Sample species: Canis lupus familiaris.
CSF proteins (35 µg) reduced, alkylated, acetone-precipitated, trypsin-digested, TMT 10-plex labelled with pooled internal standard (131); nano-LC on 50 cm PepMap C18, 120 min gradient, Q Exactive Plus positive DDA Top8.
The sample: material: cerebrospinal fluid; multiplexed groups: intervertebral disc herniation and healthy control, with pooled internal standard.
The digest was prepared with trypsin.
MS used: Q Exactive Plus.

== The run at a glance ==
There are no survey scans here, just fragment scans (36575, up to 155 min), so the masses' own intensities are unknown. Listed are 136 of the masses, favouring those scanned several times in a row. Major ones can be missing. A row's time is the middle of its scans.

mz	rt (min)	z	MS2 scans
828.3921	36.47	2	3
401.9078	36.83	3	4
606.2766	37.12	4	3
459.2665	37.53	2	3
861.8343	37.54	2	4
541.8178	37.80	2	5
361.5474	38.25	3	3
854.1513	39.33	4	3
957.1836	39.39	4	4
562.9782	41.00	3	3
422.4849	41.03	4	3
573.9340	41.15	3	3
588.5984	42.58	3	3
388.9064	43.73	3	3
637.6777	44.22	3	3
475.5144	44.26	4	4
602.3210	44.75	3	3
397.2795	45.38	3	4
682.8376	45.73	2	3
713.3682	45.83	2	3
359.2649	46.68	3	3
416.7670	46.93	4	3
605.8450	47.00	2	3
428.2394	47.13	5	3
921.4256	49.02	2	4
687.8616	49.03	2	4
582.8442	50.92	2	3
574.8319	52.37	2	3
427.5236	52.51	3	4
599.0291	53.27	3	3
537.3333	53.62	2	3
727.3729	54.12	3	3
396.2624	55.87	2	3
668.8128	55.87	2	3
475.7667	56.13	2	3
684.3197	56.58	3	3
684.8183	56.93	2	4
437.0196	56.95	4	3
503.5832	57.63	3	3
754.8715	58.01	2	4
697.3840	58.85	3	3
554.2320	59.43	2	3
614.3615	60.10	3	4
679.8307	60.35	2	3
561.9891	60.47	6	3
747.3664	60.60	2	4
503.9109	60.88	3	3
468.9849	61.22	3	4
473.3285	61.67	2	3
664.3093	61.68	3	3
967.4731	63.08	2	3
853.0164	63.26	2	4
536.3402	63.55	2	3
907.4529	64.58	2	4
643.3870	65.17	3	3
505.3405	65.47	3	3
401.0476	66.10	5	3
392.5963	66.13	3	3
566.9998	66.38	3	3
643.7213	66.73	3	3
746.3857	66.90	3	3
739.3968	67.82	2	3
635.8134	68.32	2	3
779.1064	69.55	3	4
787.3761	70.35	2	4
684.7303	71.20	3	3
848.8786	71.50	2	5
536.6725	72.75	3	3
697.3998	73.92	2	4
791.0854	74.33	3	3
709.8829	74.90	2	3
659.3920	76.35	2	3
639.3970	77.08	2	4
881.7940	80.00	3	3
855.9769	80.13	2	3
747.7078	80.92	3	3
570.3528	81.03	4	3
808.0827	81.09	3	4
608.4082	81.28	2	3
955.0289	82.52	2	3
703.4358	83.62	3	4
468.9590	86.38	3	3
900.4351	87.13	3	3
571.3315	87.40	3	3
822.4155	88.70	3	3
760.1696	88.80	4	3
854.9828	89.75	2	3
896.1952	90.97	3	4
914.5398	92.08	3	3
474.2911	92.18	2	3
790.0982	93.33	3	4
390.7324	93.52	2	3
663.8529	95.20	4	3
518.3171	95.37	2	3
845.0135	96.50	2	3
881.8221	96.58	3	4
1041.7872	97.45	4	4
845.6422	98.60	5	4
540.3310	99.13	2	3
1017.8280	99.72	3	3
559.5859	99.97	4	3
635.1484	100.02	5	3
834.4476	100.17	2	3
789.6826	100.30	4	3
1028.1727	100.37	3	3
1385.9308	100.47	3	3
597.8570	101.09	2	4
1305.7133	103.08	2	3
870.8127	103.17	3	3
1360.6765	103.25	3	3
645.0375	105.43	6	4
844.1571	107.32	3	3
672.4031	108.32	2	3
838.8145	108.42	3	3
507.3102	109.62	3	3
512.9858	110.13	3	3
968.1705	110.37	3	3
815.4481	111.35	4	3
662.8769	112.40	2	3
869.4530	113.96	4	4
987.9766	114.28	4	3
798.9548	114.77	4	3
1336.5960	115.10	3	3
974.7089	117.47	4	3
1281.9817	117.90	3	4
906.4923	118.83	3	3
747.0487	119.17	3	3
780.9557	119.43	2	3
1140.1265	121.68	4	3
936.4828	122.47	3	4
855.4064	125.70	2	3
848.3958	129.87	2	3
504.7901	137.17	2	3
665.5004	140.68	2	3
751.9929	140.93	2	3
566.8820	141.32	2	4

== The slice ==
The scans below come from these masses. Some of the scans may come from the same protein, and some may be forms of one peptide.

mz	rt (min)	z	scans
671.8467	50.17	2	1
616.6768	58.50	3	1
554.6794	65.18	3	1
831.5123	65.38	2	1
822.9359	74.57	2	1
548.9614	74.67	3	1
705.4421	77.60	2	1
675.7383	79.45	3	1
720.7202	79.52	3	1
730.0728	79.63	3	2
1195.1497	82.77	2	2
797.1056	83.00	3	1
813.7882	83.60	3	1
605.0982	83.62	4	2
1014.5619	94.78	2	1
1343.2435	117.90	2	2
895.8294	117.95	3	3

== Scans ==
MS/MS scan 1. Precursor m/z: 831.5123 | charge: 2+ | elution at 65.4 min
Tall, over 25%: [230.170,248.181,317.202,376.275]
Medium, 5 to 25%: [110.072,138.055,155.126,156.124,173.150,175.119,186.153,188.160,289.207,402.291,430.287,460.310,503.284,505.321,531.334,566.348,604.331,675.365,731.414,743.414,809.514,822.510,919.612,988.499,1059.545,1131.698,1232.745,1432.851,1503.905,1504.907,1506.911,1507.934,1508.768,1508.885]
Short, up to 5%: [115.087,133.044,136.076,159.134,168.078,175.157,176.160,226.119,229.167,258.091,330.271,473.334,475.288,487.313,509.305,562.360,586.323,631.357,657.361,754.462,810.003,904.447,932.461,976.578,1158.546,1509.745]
Interpretation: [+229.1629]-SLTPDK[+229.1629]WK[+229.1629]
Reliability: firm, 99%
From: Ig-like domain-containing protein (A0A8C0PF25)
What each peak is:
m/z 230.170: tag ion
m/z 376.275: y1
m/z 317.202: b1
m/z 1131.698: y5
m/z 531.334: b3
m/z 919.612: y3
m/z 743.414: b5
m/z 430.287: b2
m/z 566.348: y5^2+
m/z 289.207: a1
m/z 402.291: a2
m/z 822.510: prec-H2O^2+
m/z 1232.745: y6
m/z 562.360: y2
m/z 509.305: y4-NH3^2+
Likely also present: [+229.1629]-SWTAPC[+57.0215]PEEK[+229.1629], 2+, precursor 831.93. Ions: b2 503.284, y2 505.321, b3 604.331, b4 675.365, y4 731.414, y6 988.499, b8 1158.546

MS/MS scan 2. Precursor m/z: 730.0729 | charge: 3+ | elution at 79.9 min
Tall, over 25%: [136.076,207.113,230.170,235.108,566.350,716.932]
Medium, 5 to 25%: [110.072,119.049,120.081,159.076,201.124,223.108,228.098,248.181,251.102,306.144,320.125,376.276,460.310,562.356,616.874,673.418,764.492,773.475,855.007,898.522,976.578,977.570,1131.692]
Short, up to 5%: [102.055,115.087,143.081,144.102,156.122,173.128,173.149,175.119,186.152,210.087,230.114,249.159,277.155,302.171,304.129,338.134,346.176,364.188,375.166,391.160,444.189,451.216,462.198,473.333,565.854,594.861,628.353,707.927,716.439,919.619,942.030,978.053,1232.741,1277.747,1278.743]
Relative to scan 1, the neutral mass is about 526.19 Da heavier. Shared peaks include scan 1's y1, y2, y3, y5, y5^2+ and y6.
Interpretation: YAASSYLSLTPDK[+229.1629]WK[+229.1629]
Reliability: firm, 99%
From: Ig-like domain-containing protein (A0A8C0PF25)
What each peak is:
m/z 136.076: immonium Y
m/z 235.108: b2
m/z 207.113: a2
m/z 230.170: tag ion
m/z 716.932: y8^2+
m/z 566.350: y5^2+
m/z 460.310: y3^2+
m/z 616.874: y6^2+
m/z 376.276: y1
m/z 773.475: y9^2+
m/z 1131.692: y5
m/z 673.418: y7^2+
m/z 855.007: y10^2+
m/z 306.144: b3
m/z 223.108: SY-CO internal
m/z 320.125: SSY-H2O internal
m/z 251.102: SY internal
m/z 898.522: y11^2+
m/z 562.356: y2
m/z 201.124: LS internal
m/z 159.076: AS internal
m/z 942.030: y12^2+
m/z 173.128: LS-CO internal
m/z 919.619: y3
m/z 1232.741: y6
m/z 338.134: SSY internal
m/z 143.081: AA internal
m/z 346.176: SYL-H2O internal
m/z 249.159: YL-CO internal
m/z 277.155: YL internal
m/z 364.188: SYL internal
m/z 230.114: AAS internal
m/z 375.166: b4-H2O
m/z 462.198: b5-H2O
m/z 451.216: SSYL internal
m/z 707.927: y8-H2O^2+
m/z 115.087: AA-CO internal
m/z 302.171: SLT internal

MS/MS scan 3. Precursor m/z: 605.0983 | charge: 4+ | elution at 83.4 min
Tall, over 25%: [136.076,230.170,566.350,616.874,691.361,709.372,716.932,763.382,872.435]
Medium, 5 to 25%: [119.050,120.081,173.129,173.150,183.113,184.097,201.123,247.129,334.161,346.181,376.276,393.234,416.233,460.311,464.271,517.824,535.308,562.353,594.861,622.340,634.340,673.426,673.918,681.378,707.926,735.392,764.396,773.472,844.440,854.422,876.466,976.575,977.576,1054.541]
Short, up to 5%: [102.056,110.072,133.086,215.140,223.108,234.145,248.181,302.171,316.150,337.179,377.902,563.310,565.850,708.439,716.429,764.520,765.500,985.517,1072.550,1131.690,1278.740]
Relative to scan 2, this peptide measures about 229.17 Da heavier. Shared peaks include that scan's y1, y2, y3^2+, y5, y5^2+, y6^2+, y8^2+ and y9^2+. Shifted by that mass: that scan's b2 to 464.271, b3 to 535.308.
Interpretation: [+229.1629]-YAASSYLSLTPDK[+229.1629]WK[+229.1629]
Reliability: firm, 99%
From: Ig-like domain-containing protein (A0A8C0PF25)
What each peak is:
m/z 136.076: immonium Y
m/z 566.350: y5^2+
m/z 709.372: b5
m/z 230.170: tag ion
m/z 716.932: y8^2+
m/z 616.874: y6^2+
m/z 691.361: b5-H2O
m/z 872.435: b6
m/z 460.311: y3^2+
m/z 376.276: y1
m/z 622.340: b4
m/z 535.308: b3
m/z 464.271: b2
m/z 201.123: LS internal
m/z 173.129: LS-CO internal
m/z 1054.541: b8-H2O
m/z 854.422: b6-H2O
m/z 562.353: y2
m/z 517.824: y4^2+
m/z 844.440: a6
m/z 393.234: b1
m/z 773.472: y9^2+
m/z 681.378: a5
m/z 707.926: y8-H2O^2+
m/z 183.113: LS-H2O internal
m/z 985.517: b7
m/z 377.902: y5^3+
m/z 1072.550: b8
m/z 302.171: SLT internal
m/z 1131.690: y5
m/z 215.140: LT internal

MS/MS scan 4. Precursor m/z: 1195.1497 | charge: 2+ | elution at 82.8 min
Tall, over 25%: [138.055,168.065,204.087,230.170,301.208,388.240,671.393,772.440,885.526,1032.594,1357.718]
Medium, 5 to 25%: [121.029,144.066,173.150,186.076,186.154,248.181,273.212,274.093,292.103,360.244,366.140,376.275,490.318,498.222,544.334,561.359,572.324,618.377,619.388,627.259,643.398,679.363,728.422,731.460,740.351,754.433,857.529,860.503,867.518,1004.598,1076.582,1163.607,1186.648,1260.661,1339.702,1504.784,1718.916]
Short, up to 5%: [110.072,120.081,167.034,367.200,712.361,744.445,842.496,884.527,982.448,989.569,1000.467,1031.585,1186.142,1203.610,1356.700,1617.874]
Interpretation: [+229.1629]-ASPSVTLFPPSSEELGANK[+229.1629]
Reliability: firm, 99%
From: Ig-like domain-containing protein (A0A8C0PF25)
What each peak is:
m/z 1357.718: y11
m/z 230.170: tag ion
m/z 1032.594: b8
m/z 388.240: b2
m/z 885.526: b7
m/z 772.440: b6
m/z 301.208: b1
m/z 671.393: b5
m/z 618.377: y4
m/z 572.324: b4
m/z 490.318: y2
m/z 376.275: y1
m/z 731.460: y5
m/z 643.398: a5
m/z 1504.784: y12
m/z 1004.598: a8
m/z 273.212: a1
m/z 360.244: a2
m/z 1260.661: y10
m/z 679.363: y11^2+
m/z 867.518: b7-H2O
m/z 857.529: a7
m/z 561.359: y3
m/z 754.433: b6-H2O
m/z 860.503: y6
m/z 1163.607: y9
m/z 1186.648: prec-NH3^2+
m/z 627.259: PPSSEE internal
m/z 1339.702: y11-H2O
m/z 544.334: y3-NH3
m/z 498.222: PPSSE internal
m/z 1076.582: y8
m/z 1718.916: y14
m/z 120.081: immonium F
m/z 744.445: a6
m/z 1617.874: y13
m/z 1186.142: prec-H2O^2+
m/z 842.496: y6-H2O

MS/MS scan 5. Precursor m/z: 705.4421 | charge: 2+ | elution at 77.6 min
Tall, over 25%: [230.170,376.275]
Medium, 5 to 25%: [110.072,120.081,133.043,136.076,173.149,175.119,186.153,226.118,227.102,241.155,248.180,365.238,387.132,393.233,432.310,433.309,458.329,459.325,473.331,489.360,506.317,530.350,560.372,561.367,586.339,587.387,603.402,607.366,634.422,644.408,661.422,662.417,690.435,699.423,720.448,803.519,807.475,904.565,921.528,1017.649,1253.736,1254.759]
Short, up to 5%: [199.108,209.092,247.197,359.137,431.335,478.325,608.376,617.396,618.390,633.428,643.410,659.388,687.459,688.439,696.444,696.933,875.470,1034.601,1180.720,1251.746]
Interpretation: [+229.1629]-YLTISNIK[+229.1629]
Reliability: firm, 99%
From: Ig-like domain-containing protein (A0A8C0PF25)
What each peak is:
m/z 230.170: tag ion
m/z 376.275: y1
m/z 393.233: b1
m/z 607.366: b3
m/z 506.317: b2
m/z 690.435: y4
m/z 365.238: a1
m/z 136.076: immonium Y
m/z 904.565: y6
m/z 803.519: y5
m/z 603.402: y3
m/z 1017.649: y7
m/z 489.360: y2
m/z 720.448: b4
m/z 807.475: b5
m/z 921.528: b6
m/z 696.933: prec-NH3^2+
m/z 1034.601: b7
m/z 478.325: a2

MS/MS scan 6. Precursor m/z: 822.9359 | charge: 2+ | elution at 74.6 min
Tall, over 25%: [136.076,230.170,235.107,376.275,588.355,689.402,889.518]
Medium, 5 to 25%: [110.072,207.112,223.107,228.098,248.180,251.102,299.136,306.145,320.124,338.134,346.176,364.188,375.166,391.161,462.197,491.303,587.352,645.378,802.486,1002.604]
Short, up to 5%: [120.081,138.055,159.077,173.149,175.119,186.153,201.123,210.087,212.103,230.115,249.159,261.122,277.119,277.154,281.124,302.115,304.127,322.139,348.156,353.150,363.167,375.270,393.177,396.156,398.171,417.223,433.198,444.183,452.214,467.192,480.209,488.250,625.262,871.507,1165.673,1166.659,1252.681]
Relative to scan 2, the neutral mass is about 543.34 Da lighter. The peaks in common include that scan's b2, b3 and y1. Moved by the same mass: that scan's y5 to 588.355 (y3 here), y6 to 689.402 (y4 here).
Interpretation: YAASSYLSLTPDK[+229.1629]
Reliability: firm, 99%
From: Ig-like domain-containing protein (A0A8C0PF25)
What each peak is:
m/z 588.355: y3
m/z 376.275: y1
m/z 136.076: immonium Y
m/z 689.402: y4
m/z 230.170: tag ion
m/z 235.107: b2
m/z 889.518: y6
m/z 207.112: a2
m/z 1002.604: y7
m/z 802.486: y5
m/z 320.124: SSY-H2O internal
m/z 306.145: b3
m/z 251.102: SY internal
m/z 491.303: y2
m/z 223.107: SY-CO internal
m/z 375.166: b4-H2O
m/z 346.176: SYL-H2O internal
m/z 462.197: b5-H2O
m/z 338.134: SSY internal
m/z 364.188: SYL internal
m/z 1165.673: y8
m/z 201.123: LS internal
m/z 277.154: YL internal
m/z 159.077: AS internal
m/z 871.507: y6-H2O
m/z 249.159: YL-CO internal
m/z 393.177: b4
m/z 230.115: AAS internal
m/z 480.209: b5
m/z 452.214: a5
m/z 625.262: b6-H2O
m/z 212.103: AAS-H2O internal

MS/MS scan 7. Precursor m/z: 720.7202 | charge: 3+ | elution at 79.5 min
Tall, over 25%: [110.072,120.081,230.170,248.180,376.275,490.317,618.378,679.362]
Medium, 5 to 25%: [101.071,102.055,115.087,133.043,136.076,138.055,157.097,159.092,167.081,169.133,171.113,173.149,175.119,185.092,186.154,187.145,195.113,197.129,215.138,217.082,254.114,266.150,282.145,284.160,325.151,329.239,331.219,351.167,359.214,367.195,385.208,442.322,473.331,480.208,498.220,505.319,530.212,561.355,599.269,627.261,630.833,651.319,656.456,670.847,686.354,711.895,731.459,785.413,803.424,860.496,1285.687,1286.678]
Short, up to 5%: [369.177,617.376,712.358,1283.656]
Relative to scan 4, the neutral mass is about 229.15 Da lighter. Recurring here: that scan's y1, y2, y3, y4, y5, y6 and y11^2+.
Interpretation: ASPSVTLFPPSSEELGANK[+229.1629]
Reliability: good, 90%
From: Ig-like domain-containing protein (A0A8C0PF25)
What each peak is:
m/z 230.170: tag ion
m/z 618.378: y4
m/z 679.362: y11^2+
m/z 376.275: y1
m/z 120.081: immonium F
m/z 490.317: y2
m/z 627.261: PPSSEE internal
m/z 561.355: y3
m/z 731.459: y5
m/z 266.150: PSV-H2O internal
m/z 102.055: immonium E
m/z 282.145: PPS internal
m/z 498.220: PPSSE internal
m/z 284.160: PSV internal
m/z 630.833: y10^2+
m/z 785.413: b8-H2O
m/z 860.496: y6
m/z 670.847: y11-NH3^2+
m/z 325.151: b4-H2O
m/z 385.208: PSVT internal
m/z 803.424: b8
m/z 530.212: PSSEE internal
m/z 369.177: PPSS internal

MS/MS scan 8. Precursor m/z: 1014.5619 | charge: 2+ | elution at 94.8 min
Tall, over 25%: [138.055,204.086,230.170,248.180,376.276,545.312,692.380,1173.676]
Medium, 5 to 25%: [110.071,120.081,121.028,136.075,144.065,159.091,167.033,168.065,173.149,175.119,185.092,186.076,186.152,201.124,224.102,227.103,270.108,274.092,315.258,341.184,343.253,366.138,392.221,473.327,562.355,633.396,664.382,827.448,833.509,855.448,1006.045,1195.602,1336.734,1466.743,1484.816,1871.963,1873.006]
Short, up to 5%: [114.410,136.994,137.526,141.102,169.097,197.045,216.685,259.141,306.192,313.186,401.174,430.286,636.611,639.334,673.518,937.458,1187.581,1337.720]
Interpretation: [+229.1629]-ISDFYPSGVTVAWK[+229.1629]
Reliability: firm, 99%
From: Ig-like domain-containing protein (A0A8C0PF25)
What each peak is:
m/z 230.170: tag ion
m/z 545.312: b3
m/z 376.276: y1
m/z 692.380: b4
m/z 1173.676: y9
m/z 562.355: y2
m/z 855.448: b5
m/z 633.396: y3
m/z 136.075: immonium Y
m/z 120.081: immonium F
m/z 827.448: a5
m/z 343.253: b1
m/z 315.258: a1
m/z 159.091: immonium W
m/z 341.184: PSGV internal
m/z 1336.734: y10
m/z 833.509: y5
m/z 1006.045: prec-NH3^2+
m/z 664.382: a4
m/z 430.286: b2

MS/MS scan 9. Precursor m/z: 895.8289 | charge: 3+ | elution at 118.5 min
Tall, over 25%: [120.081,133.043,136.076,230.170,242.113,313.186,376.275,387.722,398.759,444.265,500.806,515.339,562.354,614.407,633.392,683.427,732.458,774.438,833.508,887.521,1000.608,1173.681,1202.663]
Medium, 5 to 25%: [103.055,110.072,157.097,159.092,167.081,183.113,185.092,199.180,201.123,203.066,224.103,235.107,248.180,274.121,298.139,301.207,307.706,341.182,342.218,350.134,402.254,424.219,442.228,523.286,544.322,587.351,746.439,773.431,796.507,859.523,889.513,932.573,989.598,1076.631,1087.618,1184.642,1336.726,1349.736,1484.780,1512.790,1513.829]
Compared with scan 8, the neutral mass is about 657.36 Da heavier. Shared peaks include scan 8's y1, y2, y3, y5 and y9. Moved by the same mass: scan 8's b1 to 1000.608 (b7 here), b3 to 1202.663 (b9 here), b4 to 1349.736 (b10 here), b5 to 1512.790 (b11 here).
Interpretation: [+229.1629]-ATLVC[+57.0215]LISDFYPSGVTVAWK[+229.1629]
Reliability: firm, 99%
From: Ig-like domain-containing protein (A0A8C0PF25)
What each peak is:
m/z 120.081: immonium F
m/z 633.392: y3
m/z 887.521: b6
m/z 774.438: b5
m/z 1173.681: y9
m/z 562.354: y2
m/z 614.407: b4
m/z 376.275: y1
m/z 136.076: immonium Y
m/z 1202.663: b9
m/z 833.508: y5
m/z 230.170: tag ion
m/z 515.339: b3
m/z 242.113: PSG internal
m/z 133.043: immonium C(cam)
m/z 732.458: y4
m/z 1000.608: b7
m/z 341.182: PSGV internal
m/z 1349.736: b10
m/z 224.103: PSG-H2O internal
m/z 185.092: PS internal
m/z 1512.790: b11
m/z 402.254: b2
m/z 989.598: y7
m/z 1076.631: y8
m/z 157.097: GV internal
m/z 442.228: PSGVT internal
m/z 350.134: SDF internal
m/z 201.123: IS internal
m/z 932.573: y6
m/z 301.207: b1
m/z 167.081: PS-H2O internal
m/z 746.439: a5
m/z 203.066: SD internal
m/z 159.092: immonium W
m/z 859.523: a6
m/z 274.121: C[+57.0215]L internal
m/z 183.113: IS-H2O internal

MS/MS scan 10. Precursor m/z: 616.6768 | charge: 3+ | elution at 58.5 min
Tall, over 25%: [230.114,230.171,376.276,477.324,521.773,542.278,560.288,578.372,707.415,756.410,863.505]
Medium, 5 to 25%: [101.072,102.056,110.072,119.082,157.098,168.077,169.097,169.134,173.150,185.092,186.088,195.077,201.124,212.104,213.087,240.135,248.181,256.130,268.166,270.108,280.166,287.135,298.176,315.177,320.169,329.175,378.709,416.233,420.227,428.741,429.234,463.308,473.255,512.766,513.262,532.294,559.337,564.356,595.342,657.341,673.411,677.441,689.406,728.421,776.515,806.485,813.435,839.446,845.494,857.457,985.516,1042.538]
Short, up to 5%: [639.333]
Interpretation: [+229.1629]-ADGSPVTQGVETTK[+229.1629]
Reliability: firm, 99%
From: Ig-like domain-containing protein (A0A8C0PF25)
What each peak is:
m/z 560.288: b4
m/z 707.415: y4
m/z 376.276: y1
m/z 756.410: b6
m/z 578.372: y3
m/z 230.171: tag ion
m/z 477.324: y2
m/z 542.278: b4-H2O
m/z 230.114: TQ internal
m/z 863.505: y6
m/z 287.135: TQG internal
m/z 416.233: b2
m/z 1042.538: b9
m/z 857.457: b7
m/z 532.294: a4
m/z 689.406: y4-H2O
m/z 101.072: immonium Q
m/z 280.166: PVT-H2O internal
m/z 839.446: b7-H2O
m/z 186.088: QG internal
m/z 806.485: y5
m/z 157.098: GV internal
m/z 473.255: b3
m/z 185.092: SP internal
m/z 102.056: immonium E
m/z 657.341: b5
m/z 212.104: TQ-H2O internal
m/z 201.124: VT internal
m/z 985.516: b8
m/z 845.494: y6-H2O
m/z 298.176: PVT internal
m/z 639.333: b5-H2O

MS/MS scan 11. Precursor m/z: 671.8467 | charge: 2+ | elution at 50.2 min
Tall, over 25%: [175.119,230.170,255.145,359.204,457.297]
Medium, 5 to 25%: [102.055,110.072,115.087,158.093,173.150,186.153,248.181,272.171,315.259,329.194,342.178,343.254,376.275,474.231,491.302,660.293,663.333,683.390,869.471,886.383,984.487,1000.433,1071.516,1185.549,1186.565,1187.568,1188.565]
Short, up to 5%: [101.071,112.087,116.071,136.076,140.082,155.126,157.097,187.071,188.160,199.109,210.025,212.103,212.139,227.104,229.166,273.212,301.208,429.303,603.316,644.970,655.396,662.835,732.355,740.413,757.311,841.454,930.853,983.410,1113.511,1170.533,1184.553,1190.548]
Interpretation: [+229.1629]-INPEGEDSPR
Reliability: firm, 99%
From: Complement component C9 (C9, A0A8C0SMY1)
What each peak is:
m/z 230.170: tag ion
m/z 359.204: y3
m/z 175.119: y1
m/z 255.145: y2-NH3
m/z 457.297: b2
m/z 343.254: b1
m/z 315.259: a1
m/z 984.487: b7
m/z 1000.433: y9
m/z 272.171: y2
m/z 886.383: y8
m/z 102.055: immonium E
m/z 660.293: y6
m/z 683.390: b4
m/z 1071.516: b8
m/z 158.093: y1-NH3
m/z 474.231: y4
m/z 342.178: y3-NH3
m/z 663.333: prec-NH3^2+
m/z 112.087: immonium R-NH3
m/z 655.396: a4
m/z 429.303: a2
m/z 740.413: b5
m/z 227.104: PE internal
m/z 662.835: prec-H2O^2+
m/z 983.410: y9-NH3
m/z 199.109: PE-CO internal
m/z 187.071: EG internal
m/z 212.103: NP internal

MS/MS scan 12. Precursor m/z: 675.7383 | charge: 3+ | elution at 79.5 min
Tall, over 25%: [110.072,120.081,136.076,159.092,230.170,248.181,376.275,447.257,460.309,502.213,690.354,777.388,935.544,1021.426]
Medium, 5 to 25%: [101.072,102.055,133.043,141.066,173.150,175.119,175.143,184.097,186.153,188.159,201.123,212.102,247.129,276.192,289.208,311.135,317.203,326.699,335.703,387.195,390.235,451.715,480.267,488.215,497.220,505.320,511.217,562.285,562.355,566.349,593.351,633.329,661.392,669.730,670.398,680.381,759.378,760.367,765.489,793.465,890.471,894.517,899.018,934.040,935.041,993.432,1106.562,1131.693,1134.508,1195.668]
Against scan 2, the neutral mass is about 163.00 Da lighter. Recurring here: that scan's y1, y2, y3^2+, y5 and y5^2+.
Interpretation: [+229.1629]-SYLSLTPDK[+229.1629]WK[+229.1629]
Reliability: firm, 99%
From: Ig-like domain-containing protein (A0A8C0PF25)
What each peak is:
m/z 230.170: tag ion
m/z 376.275: y1
m/z 159.092: immonium W
m/z 460.309: y3^2+
m/z 136.076: immonium Y
m/z 317.203: b1
m/z 593.351: b3
m/z 480.267: b2
m/z 566.349: y5^2+
m/z 680.381: b4
m/z 894.517: b6
m/z 1131.693: y5
m/z 793.465: b5
m/z 289.208: a1
m/z 562.355: y2
m/z 669.730: prec-H2O^3+

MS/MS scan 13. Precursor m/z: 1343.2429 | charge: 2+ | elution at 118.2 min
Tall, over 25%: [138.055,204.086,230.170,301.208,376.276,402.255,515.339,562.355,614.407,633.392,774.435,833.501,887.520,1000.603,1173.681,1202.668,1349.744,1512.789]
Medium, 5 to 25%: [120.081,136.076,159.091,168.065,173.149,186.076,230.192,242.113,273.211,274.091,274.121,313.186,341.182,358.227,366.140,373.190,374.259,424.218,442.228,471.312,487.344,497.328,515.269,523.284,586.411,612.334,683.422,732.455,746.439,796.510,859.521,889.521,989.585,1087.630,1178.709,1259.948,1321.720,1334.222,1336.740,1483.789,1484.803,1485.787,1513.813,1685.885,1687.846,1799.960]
The same neutral mass as scan 9, in a different charge state and at about the same time. Shared peaks include that scan's b11, y1, y2, y3, y4, y5, y7 and y9.
Interpretation: [+229.1629]-ATLVC[+57.0215]LISDFYPSGVTVAWK[+229.1629]
Reliability: firm, 99%
From: Ig-like domain-containing protein (A0A8C0PF25)
What each peak is:
m/z 614.407: b4
m/z 515.339: b3
m/z 230.170: tag ion
m/z 402.255: b2
m/z 1173.681: y9
m/z 376.276: y1
m/z 774.435: b5
m/z 633.392: y3
m/z 562.355: y2
m/z 887.520: b6
m/z 1000.603: b7
m/z 1202.668: b9
m/z 301.208: b1
m/z 1512.789: b11
m/z 833.501: y5
m/z 1349.744: b10
m/z 1336.740: y10
m/z 487.344: a3
m/z 1685.885: y13
m/z 1484.803: a11
m/z 273.211: a1
m/z 746.439: a5
m/z 732.455: y4
m/z 1483.789: y11
m/z 373.190: LVC[+57.0215] internal
m/z 989.585: y7
m/z 1087.630: b8
m/z 341.182: PSGV internal
m/z 374.259: a2
m/z 136.076: immonium Y
m/z 586.411: a4
m/z 120.081: immonium F
m/z 242.113: PSG internal
m/z 1334.222: prec-H2O^2+
m/z 442.228: PSGVT internal
m/z 497.328: b3-H2O
m/z 274.121: C[+57.0215]L internal
m/z 859.521: a6
m/z 159.091: immonium W

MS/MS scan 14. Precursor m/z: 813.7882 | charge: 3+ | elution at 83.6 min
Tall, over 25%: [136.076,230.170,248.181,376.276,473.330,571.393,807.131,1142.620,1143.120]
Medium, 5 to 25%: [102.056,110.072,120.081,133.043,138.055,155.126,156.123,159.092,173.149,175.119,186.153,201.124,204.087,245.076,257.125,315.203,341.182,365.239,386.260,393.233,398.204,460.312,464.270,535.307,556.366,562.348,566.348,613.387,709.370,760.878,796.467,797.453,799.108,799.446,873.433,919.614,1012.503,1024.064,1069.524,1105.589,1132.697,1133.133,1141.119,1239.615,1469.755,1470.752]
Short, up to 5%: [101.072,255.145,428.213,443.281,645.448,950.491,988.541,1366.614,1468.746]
Compared with scan 3, this peptide measures about 21.98 Da heavier. Shared peaks include scan 3's b1, b2, b3, b5, y1, y2 and y3^2+.
Interpretation: [+229.1629]-YAASSYLSLTPDK[+229.1629]WK[+229.1629] with a sodium ion in place of a proton (+21.982 Da) (unlocalised)
Reliability: good, 90%
From: Ig-like domain-containing protein (A0A8C0PF25)
What each peak is:
m/z 230.170: tag ion
m/z 136.076: immonium Y
m/z 376.276: y1
m/z 393.233: b1
m/z 919.614: y3
m/z 460.312: y3^2+
m/z 1024.064: y14^2+
m/z 464.270: b2
m/z 365.239: a1
m/z 535.307: b3
m/z 709.370: b5
m/z 562.348: y2
m/z 159.092: immonium W
m/z 988.541: y13^2+

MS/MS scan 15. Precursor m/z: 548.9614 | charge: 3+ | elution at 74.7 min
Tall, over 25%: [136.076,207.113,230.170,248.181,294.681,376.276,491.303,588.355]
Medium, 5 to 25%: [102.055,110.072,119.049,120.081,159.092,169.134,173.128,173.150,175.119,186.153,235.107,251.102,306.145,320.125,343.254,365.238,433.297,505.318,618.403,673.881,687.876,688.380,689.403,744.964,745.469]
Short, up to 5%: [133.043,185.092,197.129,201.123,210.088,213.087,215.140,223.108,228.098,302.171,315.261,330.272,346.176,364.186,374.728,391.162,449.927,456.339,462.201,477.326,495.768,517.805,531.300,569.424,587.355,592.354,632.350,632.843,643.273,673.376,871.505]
The same neutral mass as scan 6, in a different charge state and at about the same time. Recurring here: that scan's b2, b3, y1, y2, y3 and y4.
Interpretation: YAASSYLSLTPDK[+229.1629]
Reliability: firm, 99%
From: Ig-like domain-containing protein (A0A8C0PF25)
What each peak is:
m/z 136.076: immonium Y
m/z 376.276: y1
m/z 588.355: y3
m/z 230.170: tag ion
m/z 491.303: y2
m/z 294.681: y3^2+
m/z 207.113: a2
m/z 235.107: b2
m/z 689.403: y4
m/z 173.128: LS-CO internal
m/z 251.102: SY internal
m/z 306.145: b3
m/z 201.123: LS internal
m/z 302.171: SLT internal
m/z 223.108: SY-CO internal
m/z 197.129: LT-H2O internal
m/z 185.092: PD-CO internal
m/z 462.201: b5-H2O
m/z 346.176: SYL-H2O internal
m/z 215.140: LT internal
m/z 871.505: y6-H2O
m/z 213.087: PD internal
m/z 643.273: b6
m/z 364.186: SYL internal

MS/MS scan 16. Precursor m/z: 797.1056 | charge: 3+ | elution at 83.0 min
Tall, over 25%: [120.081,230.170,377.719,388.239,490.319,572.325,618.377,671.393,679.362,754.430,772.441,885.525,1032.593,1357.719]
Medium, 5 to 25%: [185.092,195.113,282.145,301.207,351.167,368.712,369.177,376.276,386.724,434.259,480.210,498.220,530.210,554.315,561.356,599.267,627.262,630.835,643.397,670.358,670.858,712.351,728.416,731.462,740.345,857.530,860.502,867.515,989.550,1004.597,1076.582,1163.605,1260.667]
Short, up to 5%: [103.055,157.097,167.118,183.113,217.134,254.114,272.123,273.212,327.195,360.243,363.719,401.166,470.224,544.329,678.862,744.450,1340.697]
The same neutral mass as scan 4, at another charge and at about the same time. Recurring here: scan 4's y4, y5, y6, y8, y9, y10, y11 and y11^2+.
Interpretation: [+229.1629]-ASPSVTLFPPSSEELGANK[+229.1629]
Reliability: firm, 99%
From: Ig-like domain-containing protein (A0A8C0PF25)
What each peak is:
m/z 679.362: y11^2+
m/z 618.377: y4
m/z 120.081: immonium F
m/z 772.441: b6
m/z 885.525: b7
m/z 1032.593: b8
m/z 230.170: tag ion
m/z 754.430: b6-H2O
m/z 671.393: b5
m/z 490.319: y2
m/z 1357.719: y11
m/z 388.239: b2
m/z 572.325: b4
m/z 731.462: y5
m/z 627.262: PPSSEE internal
m/z 1260.667: y10
m/z 376.276: y1
m/z 561.356: y3
m/z 1004.597: a8
m/z 867.515: b7-H2O
m/z 643.397: a5
m/z 498.220: PPSSE internal
m/z 860.502: y6
m/z 282.145: PPS internal
m/z 301.207: b1
m/z 857.530: a7
m/z 630.835: y10^2+
m/z 1163.605: y9
m/z 670.858: y11-H2O^2+ iso1
m/z 1076.582: y8
m/z 670.358: y11-H2O^2+
m/z 195.113: PP internal
m/z 554.315: b4-H2O
m/z 989.550: y7
m/z 369.177: PPSS internal
m/z 185.092: SP internal
m/z 530.210: PSSEE internal
m/z 254.114: SPS-H2O internal
m/z 360.243: a2
m/z 401.166: PSSE internal
m/z 157.097: SP-CO internal
m/z 544.329: y3-NH3
m/z 744.450: a6
m/z 1340.697: y11-NH3
m/z 167.118: PP-CO internal
m/z 272.123: SPS internal
m/z 273.212: a1

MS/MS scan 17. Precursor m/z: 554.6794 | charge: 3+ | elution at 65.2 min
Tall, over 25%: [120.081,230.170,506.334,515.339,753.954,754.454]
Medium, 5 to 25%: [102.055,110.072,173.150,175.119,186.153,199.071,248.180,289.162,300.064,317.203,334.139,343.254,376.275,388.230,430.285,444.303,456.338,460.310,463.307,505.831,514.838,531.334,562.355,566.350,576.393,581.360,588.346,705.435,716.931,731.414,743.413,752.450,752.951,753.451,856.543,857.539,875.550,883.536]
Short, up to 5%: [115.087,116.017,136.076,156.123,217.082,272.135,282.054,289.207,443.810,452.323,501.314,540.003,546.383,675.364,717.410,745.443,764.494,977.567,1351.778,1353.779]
Same neutral mass as scan 1, at another charge and at about the same time. Recurring here: that scan's b1, b2, b3, b5, y1, y2 and y5^2+.
Interpretation: [+229.1629]-SLTPDK[+229.1629]WK[+229.1629]
Reliability: good, 90%
From: Ig-like domain-containing protein (A0A8C0PF25)
What each peak is:
m/z 230.170: tag ion
m/z 460.310: y3^2+
m/z 376.275: y1
m/z 743.413: b5
m/z 317.203: b1
m/z 531.334: b3
m/z 566.350: y5^2+
m/z 430.285: b2
m/z 562.355: y2
m/z 289.207: a1

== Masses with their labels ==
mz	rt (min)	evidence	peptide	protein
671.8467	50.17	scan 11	[+229.1629]-INPEGEDSPR	Complement component C9 (A0A8C0SMY1)
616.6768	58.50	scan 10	[+229.1629]-ADGSPVTQGVETTK[+229.1629]	Ig-like domain-containing protein (A0A8C0PF25)
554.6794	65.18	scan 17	[+229.1629]-SLTPDK[+229.1629]WK[+229.1629]	Ig-like domain-containing protein (A0A8C0PF25)
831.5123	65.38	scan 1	[+229.1629]-SLTPDK[+229.1629]WK[+229.1629]	Ig-like domain-containing protein (A0A8C0PF25)
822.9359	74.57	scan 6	YAASSYLSLTPDK[+229.1629]	Ig-like domain-containing protein (A0A8C0PF25)
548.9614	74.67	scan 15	YAASSYLSLTPDK[+229.1629]	Ig-like domain-containing protein (A0A8C0PF25)
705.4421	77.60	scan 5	[+229.1629]-YLTISNIK[+229.1629]	Ig-like domain-containing protein (A0A8C0PF25)
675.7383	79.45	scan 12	[+229.1629]-SYLSLTPDK[+229.1629]WK[+229.1629]	Ig-like domain-containing protein (A0A8C0PF25)
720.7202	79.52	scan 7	ASPSVTLFPPSSEELGANK[+229.1629]	Ig-like domain-containing protein (A0A8C0PF25)
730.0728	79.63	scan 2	YAASSYLSLTPDK[+229.1629]WK[+229.1629]	Ig-like domain-containing protein (A0A8C0PF25)
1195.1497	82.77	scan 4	[+229.1629]-ASPSVTLFPPSSEELGANK[+229.1629]	Ig-like domain-containing protein (A0A8C0PF25)
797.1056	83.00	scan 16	[+229.1629]-ASPSVTLFPPSSEELGANK[+229.1629]	Ig-like domain-containing protein (A0A8C0PF25)
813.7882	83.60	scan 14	[+229.1629]-YAASSYLSLTPDK[+229.1629]WK[+229.1629] with a sodium ion in place of a proton (+21.982 Da); the site is not settled	Ig-like domain-containing protein (A0A8C0PF25)
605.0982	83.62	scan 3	[+229.1629]-YAASSYLSLTPDK[+229.1629]WK[+229.1629]	Ig-like domain-containing protein (A0A8C0PF25)
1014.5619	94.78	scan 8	[+229.1629]-ISDFYPSGVTVAWK[+229.1629]	Ig-like domain-containing protein (A0A8C0PF25)
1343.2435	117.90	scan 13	[+229.1629]-ATLVC[+57.0215]LISDFYPSGVTVAWK[+229.1629]	Ig-like domain-containing protein (A0A8C0PF25)
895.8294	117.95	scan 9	[+229.1629]-ATLVC[+57.0215]LISDFYPSGVTVAWK[+229.1629]	Ig-like domain-containing protein (A0A8C0PF25)

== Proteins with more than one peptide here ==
- Scans 1, 2, 3, 4, 5, 6, 7, 8, 9, 10, 12, 13, 14, 15, 16 and 17: 9 peptides of Ig-like domain-containing protein (A0A8C0PF25). These scans cover residues 95-102, 140-192 and 201-215 of its 244 residues.